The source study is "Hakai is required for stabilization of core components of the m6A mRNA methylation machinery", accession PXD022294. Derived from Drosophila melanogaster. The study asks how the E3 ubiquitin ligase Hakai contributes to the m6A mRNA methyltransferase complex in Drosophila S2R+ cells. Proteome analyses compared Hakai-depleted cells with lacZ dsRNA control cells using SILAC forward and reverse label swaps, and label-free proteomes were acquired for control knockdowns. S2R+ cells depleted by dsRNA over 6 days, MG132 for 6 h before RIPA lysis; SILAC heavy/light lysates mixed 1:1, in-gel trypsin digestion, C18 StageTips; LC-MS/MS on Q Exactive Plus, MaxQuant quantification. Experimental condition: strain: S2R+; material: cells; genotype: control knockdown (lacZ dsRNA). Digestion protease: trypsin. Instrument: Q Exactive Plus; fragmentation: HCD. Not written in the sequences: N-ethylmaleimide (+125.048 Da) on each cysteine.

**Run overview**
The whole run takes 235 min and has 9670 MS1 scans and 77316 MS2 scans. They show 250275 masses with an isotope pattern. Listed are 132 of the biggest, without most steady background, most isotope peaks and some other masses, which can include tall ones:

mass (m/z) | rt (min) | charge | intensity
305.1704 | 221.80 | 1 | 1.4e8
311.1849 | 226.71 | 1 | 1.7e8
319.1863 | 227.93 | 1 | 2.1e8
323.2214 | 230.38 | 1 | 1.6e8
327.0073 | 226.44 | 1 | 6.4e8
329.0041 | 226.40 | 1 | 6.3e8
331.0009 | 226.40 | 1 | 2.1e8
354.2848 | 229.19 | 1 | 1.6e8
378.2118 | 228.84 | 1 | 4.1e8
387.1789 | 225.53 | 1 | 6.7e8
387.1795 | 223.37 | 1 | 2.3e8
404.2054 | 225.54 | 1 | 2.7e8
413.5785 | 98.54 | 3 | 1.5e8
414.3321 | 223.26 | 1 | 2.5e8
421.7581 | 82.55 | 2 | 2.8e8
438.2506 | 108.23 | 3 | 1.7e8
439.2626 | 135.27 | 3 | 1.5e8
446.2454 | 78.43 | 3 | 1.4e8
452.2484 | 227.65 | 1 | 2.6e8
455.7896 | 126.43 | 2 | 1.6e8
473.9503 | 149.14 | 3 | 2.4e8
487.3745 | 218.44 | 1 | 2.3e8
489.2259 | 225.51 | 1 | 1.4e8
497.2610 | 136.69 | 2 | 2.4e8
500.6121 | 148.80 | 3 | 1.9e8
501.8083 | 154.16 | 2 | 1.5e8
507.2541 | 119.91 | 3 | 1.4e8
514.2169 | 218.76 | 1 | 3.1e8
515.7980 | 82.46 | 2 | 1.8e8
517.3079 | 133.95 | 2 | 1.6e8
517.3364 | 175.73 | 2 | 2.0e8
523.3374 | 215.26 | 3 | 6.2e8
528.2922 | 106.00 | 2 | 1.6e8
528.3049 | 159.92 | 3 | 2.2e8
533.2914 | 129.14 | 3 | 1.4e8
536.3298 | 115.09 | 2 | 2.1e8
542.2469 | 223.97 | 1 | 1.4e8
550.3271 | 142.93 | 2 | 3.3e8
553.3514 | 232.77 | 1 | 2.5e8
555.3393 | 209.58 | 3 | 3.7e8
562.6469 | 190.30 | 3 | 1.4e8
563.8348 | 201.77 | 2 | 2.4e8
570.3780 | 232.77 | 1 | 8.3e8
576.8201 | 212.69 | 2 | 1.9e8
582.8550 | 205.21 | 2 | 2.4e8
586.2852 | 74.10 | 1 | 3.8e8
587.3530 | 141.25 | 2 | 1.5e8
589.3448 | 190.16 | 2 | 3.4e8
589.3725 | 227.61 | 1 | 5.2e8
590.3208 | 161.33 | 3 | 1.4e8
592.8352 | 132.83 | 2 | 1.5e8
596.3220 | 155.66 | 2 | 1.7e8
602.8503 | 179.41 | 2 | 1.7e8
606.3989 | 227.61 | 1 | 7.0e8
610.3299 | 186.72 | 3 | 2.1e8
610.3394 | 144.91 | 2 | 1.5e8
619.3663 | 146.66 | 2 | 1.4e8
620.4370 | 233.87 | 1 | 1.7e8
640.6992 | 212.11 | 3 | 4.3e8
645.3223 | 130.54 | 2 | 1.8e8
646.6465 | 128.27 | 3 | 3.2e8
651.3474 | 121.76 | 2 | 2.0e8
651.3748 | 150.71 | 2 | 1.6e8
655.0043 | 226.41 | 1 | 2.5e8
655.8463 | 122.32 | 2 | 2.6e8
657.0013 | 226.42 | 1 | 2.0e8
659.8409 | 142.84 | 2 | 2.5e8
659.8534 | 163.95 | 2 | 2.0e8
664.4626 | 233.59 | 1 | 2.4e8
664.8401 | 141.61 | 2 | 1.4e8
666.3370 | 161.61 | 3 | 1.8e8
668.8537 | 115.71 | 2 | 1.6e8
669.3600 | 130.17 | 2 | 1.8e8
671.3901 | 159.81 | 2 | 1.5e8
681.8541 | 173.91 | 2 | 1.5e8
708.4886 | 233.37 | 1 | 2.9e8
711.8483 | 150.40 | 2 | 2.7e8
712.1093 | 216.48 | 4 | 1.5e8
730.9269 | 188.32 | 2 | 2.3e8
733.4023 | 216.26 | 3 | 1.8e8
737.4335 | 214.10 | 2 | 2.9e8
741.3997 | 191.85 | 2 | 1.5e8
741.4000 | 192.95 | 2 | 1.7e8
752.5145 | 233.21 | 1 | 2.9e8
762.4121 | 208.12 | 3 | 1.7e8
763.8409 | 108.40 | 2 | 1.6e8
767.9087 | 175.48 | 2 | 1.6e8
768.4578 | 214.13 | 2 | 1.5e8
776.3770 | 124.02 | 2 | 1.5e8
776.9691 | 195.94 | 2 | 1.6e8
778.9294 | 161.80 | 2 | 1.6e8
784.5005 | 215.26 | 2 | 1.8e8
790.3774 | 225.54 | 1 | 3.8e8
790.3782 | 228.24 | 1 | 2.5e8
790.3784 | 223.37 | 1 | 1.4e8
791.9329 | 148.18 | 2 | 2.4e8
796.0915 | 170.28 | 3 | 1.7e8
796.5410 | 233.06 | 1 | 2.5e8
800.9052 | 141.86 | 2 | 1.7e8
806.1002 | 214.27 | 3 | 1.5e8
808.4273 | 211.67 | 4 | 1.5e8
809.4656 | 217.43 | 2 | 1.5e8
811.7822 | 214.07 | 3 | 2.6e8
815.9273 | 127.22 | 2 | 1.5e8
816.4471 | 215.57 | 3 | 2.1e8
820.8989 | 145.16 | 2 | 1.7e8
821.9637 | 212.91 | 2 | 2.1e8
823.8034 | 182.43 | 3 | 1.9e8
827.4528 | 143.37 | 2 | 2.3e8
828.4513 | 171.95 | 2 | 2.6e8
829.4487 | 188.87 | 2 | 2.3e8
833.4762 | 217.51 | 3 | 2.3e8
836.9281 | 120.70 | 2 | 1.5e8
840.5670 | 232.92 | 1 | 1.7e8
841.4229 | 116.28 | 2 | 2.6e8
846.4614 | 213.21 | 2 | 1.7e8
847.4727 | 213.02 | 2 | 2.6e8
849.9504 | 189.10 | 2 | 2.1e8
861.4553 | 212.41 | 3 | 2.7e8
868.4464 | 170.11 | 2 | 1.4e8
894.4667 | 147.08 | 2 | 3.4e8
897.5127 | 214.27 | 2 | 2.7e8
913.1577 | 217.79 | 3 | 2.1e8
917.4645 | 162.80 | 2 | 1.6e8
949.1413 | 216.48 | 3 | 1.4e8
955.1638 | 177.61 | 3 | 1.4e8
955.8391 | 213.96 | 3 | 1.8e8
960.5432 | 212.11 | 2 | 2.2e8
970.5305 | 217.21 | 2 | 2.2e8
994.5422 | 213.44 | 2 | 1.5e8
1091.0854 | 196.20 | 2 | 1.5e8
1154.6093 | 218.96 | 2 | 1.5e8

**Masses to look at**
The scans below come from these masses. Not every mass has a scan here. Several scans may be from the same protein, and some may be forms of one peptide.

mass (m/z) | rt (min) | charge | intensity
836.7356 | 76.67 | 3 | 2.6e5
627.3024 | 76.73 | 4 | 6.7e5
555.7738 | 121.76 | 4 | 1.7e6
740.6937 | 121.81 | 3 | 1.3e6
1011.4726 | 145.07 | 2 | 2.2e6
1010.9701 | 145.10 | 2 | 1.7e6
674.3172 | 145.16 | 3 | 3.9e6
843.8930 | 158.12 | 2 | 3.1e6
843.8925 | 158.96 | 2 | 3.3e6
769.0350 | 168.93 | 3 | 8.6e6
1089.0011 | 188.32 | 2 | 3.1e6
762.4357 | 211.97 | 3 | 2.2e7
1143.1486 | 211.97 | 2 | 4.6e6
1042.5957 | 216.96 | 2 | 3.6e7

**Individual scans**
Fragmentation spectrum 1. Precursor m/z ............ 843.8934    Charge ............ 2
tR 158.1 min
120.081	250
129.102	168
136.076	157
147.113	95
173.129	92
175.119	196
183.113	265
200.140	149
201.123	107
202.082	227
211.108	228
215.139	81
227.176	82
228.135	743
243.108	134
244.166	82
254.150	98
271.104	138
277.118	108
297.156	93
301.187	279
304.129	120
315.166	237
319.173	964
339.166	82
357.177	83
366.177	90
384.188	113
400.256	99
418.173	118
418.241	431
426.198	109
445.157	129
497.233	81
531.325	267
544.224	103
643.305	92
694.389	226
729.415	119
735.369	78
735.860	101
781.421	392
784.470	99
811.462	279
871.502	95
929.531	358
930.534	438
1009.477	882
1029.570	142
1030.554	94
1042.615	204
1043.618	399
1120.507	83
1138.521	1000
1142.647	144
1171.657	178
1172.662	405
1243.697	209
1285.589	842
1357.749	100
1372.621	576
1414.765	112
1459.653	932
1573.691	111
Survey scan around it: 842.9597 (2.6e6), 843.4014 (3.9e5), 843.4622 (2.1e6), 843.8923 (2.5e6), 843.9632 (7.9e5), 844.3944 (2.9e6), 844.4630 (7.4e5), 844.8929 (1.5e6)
Interpreted peaks: 1138.521 y9, 319.173 y3, 1459.653 y12, 1009.477 y8, 1285.589 y10, 228.135 b2, 1372.621 y11, 418.241 y4, 781.421 y7, 531.325 y5, 120.081 imm F, 315.166 b3, 211.108 b2-NH3, 202.082 NS internal, 694.389 y6, 175.119 y1, 136.076 imm Y, 200.140 a2, 384.188 b4-H2O, 1573.691 y13, 277.118 FE internal, 297.156 b3-H2O, 1120.507 y9-H2O
Best match: INSSFECSYLVGSR (very strong, 99%)
Looks chimeric with: ISAGNAELSIETVVGPK/2 at m/z 842.96, with 147.113 y1, 201.123 b2, 244.166 y2, 301.187 y3, 400.256 y4, 643.305 b7, 729.415 y7, 929.531 y9, 1042.615 y10, 1171.657 y11

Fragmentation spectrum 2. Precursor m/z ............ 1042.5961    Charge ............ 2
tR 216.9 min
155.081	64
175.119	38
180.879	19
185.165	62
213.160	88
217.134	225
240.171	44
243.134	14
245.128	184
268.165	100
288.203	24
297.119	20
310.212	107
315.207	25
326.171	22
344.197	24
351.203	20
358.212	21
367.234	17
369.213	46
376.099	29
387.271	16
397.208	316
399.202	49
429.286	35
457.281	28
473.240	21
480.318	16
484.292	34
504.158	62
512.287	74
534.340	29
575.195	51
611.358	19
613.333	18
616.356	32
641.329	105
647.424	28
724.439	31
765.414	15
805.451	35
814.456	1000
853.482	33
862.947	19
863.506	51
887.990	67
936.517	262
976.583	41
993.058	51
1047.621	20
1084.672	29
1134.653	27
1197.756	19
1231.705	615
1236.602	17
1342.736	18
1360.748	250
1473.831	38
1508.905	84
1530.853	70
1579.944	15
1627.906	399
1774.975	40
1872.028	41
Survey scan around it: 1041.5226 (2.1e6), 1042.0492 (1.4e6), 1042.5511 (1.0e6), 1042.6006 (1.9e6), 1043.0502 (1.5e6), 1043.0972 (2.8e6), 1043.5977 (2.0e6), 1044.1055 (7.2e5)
Interpreted peaks: 814.456 y15²⁺, 1231.705 y11, 1627.906 y15, 397.208 PGIE internal, 936.517 y17²⁺, 1360.748 y12, 217.134 PF-CO internal, 245.128 PF internal, 310.212 b3, 641.329 PFPGIE internal, 268.165 PGI internal, 213.160 b2, 512.287 PFPGI internal, 1530.853 y14, 887.990 y16²⁺, 155.081 PG internal, 185.165 a2, 993.058 y18²⁺, 863.506 y7, 399.202 PFPG internal, 369.213 PSAL internal, 976.583 y8, 1872.028 y17, 1774.975 y16, 1473.831 y13, 175.119 y1, 429.286 a4, 805.451 y15-H2O²⁺, 853.482 b8, 616.356 y11²⁺, 724.439 b7, 534.340 y4, 457.281 b4, 647.424 y5, 1134.653 y10, 288.203 y2, 358.212 LPF internal, 1047.621 y9, 611.358 b6, 1342.736 y12-H2O, 387.271 y3, 243.134 IE internal
Best match: VLPFPGIEPSALSEIFVLR (very strong, 99%)

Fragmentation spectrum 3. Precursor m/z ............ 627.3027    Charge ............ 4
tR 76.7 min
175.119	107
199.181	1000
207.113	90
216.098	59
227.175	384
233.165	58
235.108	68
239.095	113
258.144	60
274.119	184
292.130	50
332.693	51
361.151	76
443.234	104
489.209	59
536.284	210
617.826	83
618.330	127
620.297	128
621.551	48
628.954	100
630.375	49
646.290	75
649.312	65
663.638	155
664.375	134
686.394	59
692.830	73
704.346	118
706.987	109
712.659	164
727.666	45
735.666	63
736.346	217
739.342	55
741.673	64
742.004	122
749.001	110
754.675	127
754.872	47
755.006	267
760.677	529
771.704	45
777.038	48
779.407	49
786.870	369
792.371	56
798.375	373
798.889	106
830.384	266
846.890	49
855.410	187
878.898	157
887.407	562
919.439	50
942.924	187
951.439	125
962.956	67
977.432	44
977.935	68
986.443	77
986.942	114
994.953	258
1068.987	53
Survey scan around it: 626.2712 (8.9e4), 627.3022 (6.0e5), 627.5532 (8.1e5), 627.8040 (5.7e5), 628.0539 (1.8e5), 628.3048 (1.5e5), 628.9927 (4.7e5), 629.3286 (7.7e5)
Interpreted peaks: 199.181 a2, 887.407 y15²⁺, 760.677 y20³⁺, 227.175 b2, 798.375 y21³⁺, 786.870 y13²⁺, 830.384 y14²⁺, 994.953 y17²⁺, 736.346 y12²⁺, 536.284 y4, 855.410 y15-CH4SO²⁺, 942.924 y16-NH3²⁺, 274.119 GSF-H2O internal, 712.659 y18³⁺, 878.898 y15-NH3²⁺, 663.638 y17³⁺, 664.375 y5, 951.439 y16²⁺, 742.004 y19³⁺ M+1, 704.346 y12-CH4SO²⁺, 986.942 y17-NH3²⁺ M+1, 175.119 y1, 207.113 SF-CO internal, 986.443 y17-NH3²⁺, 692.830 y11²⁺, 235.108 SF internal, 962.956 y17-CH4SO²⁺, 649.312 y10²⁺, 741.673 y19³⁺, 258.144 KE internal, 216.098 SQ internal, 332.693 y5²⁺, 919.439 y16-CH4SO²⁺, 292.130 GSF internal, 779.407 y6, 754.872 y13-CH4SO²⁺
Best match: ILGSFSQNSTSSNM(+15.99)KEDKPTYR (very strong, 99%)

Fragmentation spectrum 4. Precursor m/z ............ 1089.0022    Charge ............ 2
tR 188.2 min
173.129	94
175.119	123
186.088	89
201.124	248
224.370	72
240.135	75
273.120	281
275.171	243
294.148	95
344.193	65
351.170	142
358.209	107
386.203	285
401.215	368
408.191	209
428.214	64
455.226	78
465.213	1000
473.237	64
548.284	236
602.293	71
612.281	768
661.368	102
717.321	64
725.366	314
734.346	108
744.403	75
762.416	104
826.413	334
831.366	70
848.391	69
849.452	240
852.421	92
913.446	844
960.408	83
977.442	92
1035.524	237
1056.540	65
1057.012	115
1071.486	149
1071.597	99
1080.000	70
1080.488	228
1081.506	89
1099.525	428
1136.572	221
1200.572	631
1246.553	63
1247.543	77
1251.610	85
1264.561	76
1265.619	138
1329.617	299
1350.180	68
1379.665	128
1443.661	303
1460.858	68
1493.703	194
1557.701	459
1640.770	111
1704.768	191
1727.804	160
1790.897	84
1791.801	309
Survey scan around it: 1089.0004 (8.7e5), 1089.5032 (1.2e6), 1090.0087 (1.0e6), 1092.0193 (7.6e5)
Interpreted peaks: 465.213 y5, 913.446 y9, 612.281 y6, 1200.572 y11, 1557.701 y14, 1099.525 y10, 401.215 y5-CH4SO, 826.413 y8, 725.366 y7, 1791.801 y16, 1443.661 y13, 1329.617 y12, 386.203 b4, 273.120 SGQ internal, 201.124 b2, 849.452 y9-CH4SO, 1035.524 y10-CH4SO, 548.284 y6-CH4SO, 1080.488 parent-NH3²⁺, 1136.572 y11-CH4SO, 408.191 y4, 1493.703 y14-CH4SO, 1704.768 y15, 1727.804 y16-CH4SO, 351.170 y3, 1265.619 y12-CH4SO, 1379.665 y13-CH4SO, 1640.770 y15-CH4SO, 734.346 b7, 358.209 a4, 762.416 y8-CH4SO, 661.368 y7-CH4SO, 294.148 y2, 173.129 a2, 977.442 b9, 1081.506 y10-H2O, 186.088 GQ internal, 960.408 b9-NH3, 455.226 b5-H2O, 1247.543 b11-NH3, 1264.561 b11, 240.135 b3-H2O, 602.293 b6-H2O, 1080.000 parent-H2O²⁺, 831.366 b8-NH3, 848.391 b8, 344.193 y4-CH4SO, 717.321 b7-NH3, 473.237 b5, 1246.553 b11-H2O
Best match: LSGQSFNNETWSTLFGGGM(+15.99)K (very strong, 99%)

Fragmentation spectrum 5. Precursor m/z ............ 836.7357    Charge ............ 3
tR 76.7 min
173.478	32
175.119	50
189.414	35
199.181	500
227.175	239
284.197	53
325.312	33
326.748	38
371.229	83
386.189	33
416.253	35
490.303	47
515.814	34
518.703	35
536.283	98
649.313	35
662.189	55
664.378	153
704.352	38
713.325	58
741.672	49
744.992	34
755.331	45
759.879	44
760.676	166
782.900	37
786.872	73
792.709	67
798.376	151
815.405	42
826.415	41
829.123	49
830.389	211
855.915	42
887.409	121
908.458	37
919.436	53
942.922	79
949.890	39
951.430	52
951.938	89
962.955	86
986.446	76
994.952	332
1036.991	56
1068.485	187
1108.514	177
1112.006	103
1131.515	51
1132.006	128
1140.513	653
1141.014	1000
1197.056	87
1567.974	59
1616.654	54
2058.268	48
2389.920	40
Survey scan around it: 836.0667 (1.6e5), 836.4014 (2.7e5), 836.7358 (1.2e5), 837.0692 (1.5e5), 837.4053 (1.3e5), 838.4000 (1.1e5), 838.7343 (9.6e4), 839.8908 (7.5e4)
Interpreted peaks: 1141.014 y20²⁺ M+1, 1140.513 y20²⁺, 199.181 a2, 994.952 y17²⁺, 227.175 b2, 830.389 y14²⁺, 1068.485 y18²⁺, 1108.514 y20-CH4SO²⁺, 760.676 y20³⁺, 664.378 y5, 798.376 y21³⁺, 1132.006 y20-NH3²⁺, 887.409 y15²⁺, 1112.006 y19²⁺, 536.283 y4, 951.938 y16²⁺ M+1, 1197.056 y21²⁺, 962.955 y17-CH4SO²⁺, 371.229 b4, 942.922 y16-NH3²⁺, 986.446 y17-NH3²⁺, 786.872 y13²⁺, 919.436 y16-CH4SO²⁺, 284.197 b3, 951.430 y16²⁺, 1131.515 y20-H2O²⁺, 175.119 y1, 741.672 y19³⁺, 649.313 y10²⁺
Best match: ILGSFSQNSTSSNM(+15.99)KEDKPTYR with an M+2 precursor (very strong, 99%)

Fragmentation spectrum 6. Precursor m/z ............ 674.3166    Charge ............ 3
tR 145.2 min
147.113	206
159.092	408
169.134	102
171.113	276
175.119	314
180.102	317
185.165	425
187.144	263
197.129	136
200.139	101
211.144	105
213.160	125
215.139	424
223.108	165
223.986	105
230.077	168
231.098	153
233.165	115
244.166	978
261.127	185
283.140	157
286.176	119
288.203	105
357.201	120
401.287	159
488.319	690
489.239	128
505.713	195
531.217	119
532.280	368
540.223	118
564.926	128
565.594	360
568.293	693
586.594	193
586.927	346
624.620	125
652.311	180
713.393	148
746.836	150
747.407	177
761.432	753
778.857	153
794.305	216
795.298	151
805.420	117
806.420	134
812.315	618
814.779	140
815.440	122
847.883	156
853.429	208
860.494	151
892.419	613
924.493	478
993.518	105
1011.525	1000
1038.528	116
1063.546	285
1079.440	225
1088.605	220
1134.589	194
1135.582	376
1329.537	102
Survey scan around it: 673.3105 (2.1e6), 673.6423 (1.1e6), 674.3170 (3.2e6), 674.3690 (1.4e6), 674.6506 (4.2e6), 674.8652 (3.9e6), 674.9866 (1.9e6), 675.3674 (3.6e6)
Interpreted peaks: 1011.525 y8, 761.432 y6, 488.319 y4, 812.315 b7, 924.493 y7, 159.092 imm W, 175.119 y1, 1079.440 b10-H2O, 794.305 b7-H2O, 505.713 b9²⁺, 230.077 b2, 401.287 y3, 795.298 b7-NH3, 540.223 b10-H2O²⁺, 288.203 y2, 993.518 y8-H2O, 1329.537 b12-H2O
Best match: DNTEHTNPTSYSWSILR (very strong, 99%)

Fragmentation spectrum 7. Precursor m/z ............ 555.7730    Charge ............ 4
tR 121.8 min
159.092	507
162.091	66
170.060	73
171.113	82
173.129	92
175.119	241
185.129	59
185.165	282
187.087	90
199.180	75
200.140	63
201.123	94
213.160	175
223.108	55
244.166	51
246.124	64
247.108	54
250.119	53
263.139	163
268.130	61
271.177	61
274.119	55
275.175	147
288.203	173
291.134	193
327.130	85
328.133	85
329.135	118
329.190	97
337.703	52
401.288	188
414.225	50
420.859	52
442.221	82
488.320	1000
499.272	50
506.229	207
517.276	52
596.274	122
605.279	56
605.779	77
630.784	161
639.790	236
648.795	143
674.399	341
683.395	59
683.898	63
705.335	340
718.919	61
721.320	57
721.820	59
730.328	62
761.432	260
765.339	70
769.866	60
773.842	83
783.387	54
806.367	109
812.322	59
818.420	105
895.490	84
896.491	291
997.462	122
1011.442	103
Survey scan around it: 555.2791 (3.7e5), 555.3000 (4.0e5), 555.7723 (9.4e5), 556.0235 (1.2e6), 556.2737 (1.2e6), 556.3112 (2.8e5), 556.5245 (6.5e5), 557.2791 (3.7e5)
Against scan 6, this peptide measures about 199.13 Da heavier. Recurring here: scan 6's y1, y2, y3, y4 and y6. Shifted by that mass, divided by the ion's charge: scan 6's b7 to 1011.442 (b9 here), b9²⁺ to 605.279 (b11²⁺ here).
Interpreted peaks: 488.320 y4, 159.092 imm W, 674.399 y5, 761.432 y6, 175.119 y1, 639.790 b12-H2O²⁺, 506.229 b9²⁺, 401.288 y3, 288.203 y2, 648.795 b12²⁺, 596.274 b11-H2O²⁺, 1011.442 b9, 329.190 y5-NH3²⁺, 201.123 SI internal, 173.129 SI-CO internal, 773.842 b14²⁺, 605.779 b11²⁺ M+1, 246.124 SW-CO internal, 200.140 b2, 730.328 b13²⁺, 271.177 y2-NH3, 721.820 b13-NH3²⁺, 721.320 b13-H2O²⁺, 605.279 b11²⁺, 274.119 SW internal, 337.703 y5²⁺
Best match: AKDNTEHTNPTSYSWSILR (very strong, 99%)

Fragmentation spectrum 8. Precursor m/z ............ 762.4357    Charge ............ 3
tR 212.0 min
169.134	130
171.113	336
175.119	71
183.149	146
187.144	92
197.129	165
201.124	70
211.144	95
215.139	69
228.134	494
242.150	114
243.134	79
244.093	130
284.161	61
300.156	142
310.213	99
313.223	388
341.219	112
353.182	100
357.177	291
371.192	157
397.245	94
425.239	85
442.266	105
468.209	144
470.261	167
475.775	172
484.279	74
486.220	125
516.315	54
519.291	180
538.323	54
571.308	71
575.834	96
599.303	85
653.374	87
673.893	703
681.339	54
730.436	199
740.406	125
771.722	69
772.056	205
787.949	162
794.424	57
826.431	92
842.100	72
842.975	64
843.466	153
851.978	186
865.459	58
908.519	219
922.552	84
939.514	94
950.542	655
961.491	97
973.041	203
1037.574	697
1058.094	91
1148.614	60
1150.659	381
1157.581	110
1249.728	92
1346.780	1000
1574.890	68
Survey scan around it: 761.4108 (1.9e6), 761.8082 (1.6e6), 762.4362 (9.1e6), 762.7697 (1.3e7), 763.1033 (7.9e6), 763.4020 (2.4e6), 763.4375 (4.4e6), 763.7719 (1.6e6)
Interpreted peaks: 1346.780 y12, 673.893 y12²⁺, 1037.574 y9, 950.542 y8, 228.134 b3, 313.223 a4, 1150.659 y10, 171.113 b2, 357.177 LQD internal, 908.519 y16²⁺, 973.041 y17²⁺, 730.436 y13²⁺, 851.978 y15²⁺, 519.291 y9²⁺, 475.775 y8²⁺, 470.261 b5, 197.129 PV internal, 787.949 y14²⁺, 371.192 ELQ internal, 843.466 y15-NH3²⁺, 183.149 LP-CO internal, 300.156 GIE internal, 244.093 QD internal, 169.134 PV-CO internal, 740.406 y6, 486.220 ELQD internal, 242.150 LQ internal, 341.219 b4, 442.266 a5, 353.182 ELQ-H2O internal, 310.213 LPV internal, 575.834 y10²⁺, 211.144 LP internal, 939.514 b9, 397.245 PVIS internal, 1249.728 y11, 826.431 b8, 1058.094 y19²⁺, 653.374 y5, 425.239 DLPV internal, 243.134 IE internal, 484.279 IELQ internal, 175.119 y1, 201.124 IS internal, 215.139 IE-CO internal, 1574.890 y14, 842.975 y15-H2O²⁺, 516.315 y4
Best match: VAGIELQDLPVISPLSHEVLR (very strong, 99%)

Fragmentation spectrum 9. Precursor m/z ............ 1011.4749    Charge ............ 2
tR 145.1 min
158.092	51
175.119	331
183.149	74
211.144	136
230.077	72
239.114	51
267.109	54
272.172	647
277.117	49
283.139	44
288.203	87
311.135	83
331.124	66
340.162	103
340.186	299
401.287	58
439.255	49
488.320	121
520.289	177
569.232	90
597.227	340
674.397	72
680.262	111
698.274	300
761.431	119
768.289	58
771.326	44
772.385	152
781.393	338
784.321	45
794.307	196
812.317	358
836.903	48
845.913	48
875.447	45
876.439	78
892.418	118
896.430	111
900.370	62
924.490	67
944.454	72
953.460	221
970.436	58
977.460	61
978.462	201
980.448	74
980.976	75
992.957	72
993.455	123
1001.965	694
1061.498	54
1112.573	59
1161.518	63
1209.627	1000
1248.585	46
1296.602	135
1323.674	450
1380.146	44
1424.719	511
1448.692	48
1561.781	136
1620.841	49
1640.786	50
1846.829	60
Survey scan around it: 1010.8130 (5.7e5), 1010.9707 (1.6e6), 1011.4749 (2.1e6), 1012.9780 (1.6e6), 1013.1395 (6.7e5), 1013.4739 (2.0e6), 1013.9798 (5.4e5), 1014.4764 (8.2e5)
Interpreted peaks: 1209.627 y10, 1001.965 parent-H2O²⁺, 1424.719 y12, 1323.674 y11, 812.317 b7, 597.227 b5, 781.393 y13²⁺, 175.119 y1, 698.274 b6, 953.460 y16²⁺, 794.307 b7-H2O, 772.385 y13-H2O²⁺, 1561.781 y13, 488.320 y4, 761.431 y6, 680.262 b6-H2O, 896.430 y15²⁺, 569.232 a5, 288.203 y2, 674.397 y5, 944.454 y16-H2O²⁺, 230.077 b2, 924.490 y7, 331.124 b3, 1846.829 b16, 1112.573 y9, 401.287 y3, 267.109 EH internal, 239.114 HT internal, 158.092 y1-NH3, 845.913 y14²⁺, 836.903 y14-H2O²⁺, 784.321 a7
Best match: DNTEHTNPTSYSWSILR with an M+1 precursor (very strong, 99%)

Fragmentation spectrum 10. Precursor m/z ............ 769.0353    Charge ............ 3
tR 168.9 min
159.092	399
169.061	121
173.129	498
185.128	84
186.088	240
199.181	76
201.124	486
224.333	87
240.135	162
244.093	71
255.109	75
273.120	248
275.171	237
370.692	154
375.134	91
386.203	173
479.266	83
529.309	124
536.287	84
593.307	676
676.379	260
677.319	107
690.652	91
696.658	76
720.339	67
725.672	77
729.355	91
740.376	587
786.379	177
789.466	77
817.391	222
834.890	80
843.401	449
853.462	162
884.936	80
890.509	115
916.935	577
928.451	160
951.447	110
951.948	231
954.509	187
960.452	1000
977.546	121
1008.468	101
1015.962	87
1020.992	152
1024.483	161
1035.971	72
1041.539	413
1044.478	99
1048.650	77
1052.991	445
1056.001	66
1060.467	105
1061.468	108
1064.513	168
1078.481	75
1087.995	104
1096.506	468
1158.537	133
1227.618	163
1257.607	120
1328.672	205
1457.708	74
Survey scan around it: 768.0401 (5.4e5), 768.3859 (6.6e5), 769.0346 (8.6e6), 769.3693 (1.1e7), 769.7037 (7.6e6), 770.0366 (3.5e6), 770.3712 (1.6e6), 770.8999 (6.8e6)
Compared with scan 4, this peptide measures about 128.09 Da heavier. Recurring here: that scan's b2 and b4. Shifted by that mass: that scan's y3 to 479.266 (y4 here), y4 to 536.287 (y5 here), y5 to 593.307 (y6 here), y6 to 740.376 (y7 here), y7 to 853.462 (y8 here).
Interpreted peaks: 960.452 y17²⁺, 593.307 y6, 740.376 y7, 916.935 y16²⁺, 173.129 a2, 201.124 b2, 1096.506 y20²⁺, 843.401 y15²⁺, 1052.991 y19²⁺, 1041.539 y10, 159.092 imm W, 676.379 y7-CH4SO, 273.120 SGQ internal, 186.088 GQ internal, 951.948 y17-H2O²⁺ M+1, 1328.672 y12, 954.509 y9, 786.379 y14²⁺, 386.203 b4, 1064.513 y20-CH4SO²⁺, 1227.618 y11, 853.462 y8, 240.135 y4²⁺, 1024.483 y18²⁺, 928.451 y17-CH4SO²⁺, 370.692 y7²⁺, 1020.992 y19-CH4SO²⁺, 529.309 y6-CH4SO, 977.546 y10-CH4SO, 890.509 y9-CH4SO, 951.447 y17-H2O²⁺, 1061.468 b10-H2O M+1, 1060.467 b10-H2O, 1087.995 y20-NH3²⁺, 1044.478 y19-NH3²⁺, 729.355 y13²⁺, 1015.962 y18-NH3²⁺, 536.287 y5, 479.266 y4, 884.936 y16-CH4SO²⁺, 834.890 y15-NH3²⁺, 789.466 y8-CH4SO, 1078.481 b10, 255.109 SGQ-H2O internal, 1457.708 y13, 244.093 NE internal
Best match: LSGQSFNNETWSTLFGGGM(+15.99)KK (very strong, 99%)

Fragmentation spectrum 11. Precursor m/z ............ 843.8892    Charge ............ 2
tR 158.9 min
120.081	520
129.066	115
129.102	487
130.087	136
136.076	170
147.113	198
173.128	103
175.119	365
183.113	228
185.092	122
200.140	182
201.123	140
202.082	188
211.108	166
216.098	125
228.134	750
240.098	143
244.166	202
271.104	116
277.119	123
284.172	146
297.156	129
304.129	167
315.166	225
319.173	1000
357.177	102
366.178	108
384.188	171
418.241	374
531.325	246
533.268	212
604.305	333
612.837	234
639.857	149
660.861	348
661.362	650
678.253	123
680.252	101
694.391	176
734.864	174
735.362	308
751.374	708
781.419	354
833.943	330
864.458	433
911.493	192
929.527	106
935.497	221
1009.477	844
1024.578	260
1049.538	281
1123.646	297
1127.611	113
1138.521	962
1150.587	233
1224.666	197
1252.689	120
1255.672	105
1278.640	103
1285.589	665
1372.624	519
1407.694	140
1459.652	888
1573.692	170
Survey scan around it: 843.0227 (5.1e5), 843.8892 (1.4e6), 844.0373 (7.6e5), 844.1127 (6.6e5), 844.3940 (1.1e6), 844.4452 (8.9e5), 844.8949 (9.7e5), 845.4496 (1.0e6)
The same precursor as scan 1. Shared peaks include that scan's y6, y7, y8, y9, y10, y11, y12 and y13.
Interpreted peaks: 319.173 y3, 1138.521 y9, 1459.652 y12, 1009.477 y8, 228.134 b2, 1285.589 y10, 120.081 imm F, 1372.624 y11, 418.241 y4, 175.119 y1, 781.419 y7, 531.325 y5, 315.166 b3, 202.082 NS internal, 200.140 a2, 694.391 y6, 384.188 b4-H2O, 136.076 imm Y, 1573.692 y13, 211.108 b2-NH3, 297.156 b3-H2O, 277.119 FE internal
Best match: INSSFECSYLVGSR (very strong, 99%)

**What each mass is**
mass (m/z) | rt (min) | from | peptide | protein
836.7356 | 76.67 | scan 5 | ILGSFSQNSTSSNM(+15.99)KEDKPTYR with an M+2 precursor | Rbcn-3A
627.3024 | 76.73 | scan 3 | ILGSFSQNSTSSNM(+15.99)KEDKPTYR | Rbcn-3A
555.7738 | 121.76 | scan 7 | AKDNTEHTNPTSYSWSILR | Rbcn-3A
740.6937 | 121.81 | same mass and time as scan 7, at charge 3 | AKDNTEHTNPTSYSWSILR | Rbcn-3A
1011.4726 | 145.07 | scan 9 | DNTEHTNPTSYSWSILR with an M+1 precursor | Rbcn-3A
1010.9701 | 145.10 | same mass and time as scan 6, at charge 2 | DNTEHTNPTSYSWSILR | Rbcn-3A
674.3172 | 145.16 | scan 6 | DNTEHTNPTSYSWSILR | Rbcn-3A
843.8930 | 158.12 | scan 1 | INSSFECSYLVGSR | Rbcn-3A
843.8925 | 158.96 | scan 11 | INSSFECSYLVGSR | Rbcn-3A
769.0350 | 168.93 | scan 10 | LSGQSFNNETWSTLFGGGM(+15.99)KK | Rbcn-3A
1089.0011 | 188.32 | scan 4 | LSGQSFNNETWSTLFGGGM(+15.99)K | Rbcn-3A
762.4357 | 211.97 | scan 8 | VAGIELQDLPVISPLSHEVLR | Rbcn-3A
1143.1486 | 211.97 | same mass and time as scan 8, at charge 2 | VAGIELQDLPVISPLSHEVLR | Rbcn-3A
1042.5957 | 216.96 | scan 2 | VLPFPGIEPSALSEIFVLR | Rbcn-3A

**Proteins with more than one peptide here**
- Scans 1, 2, 3, 4, 5, 6, 7, 8, 9, 10 and 11: 8 peptides of Rabconnectin-3A (Rbcn-3A, Q9W425). These scans cover residues 2568-2586, 2627-2640, 2716-2736, 2795-2816, 2871-2889 and 2906-2926 of its 3426 residues.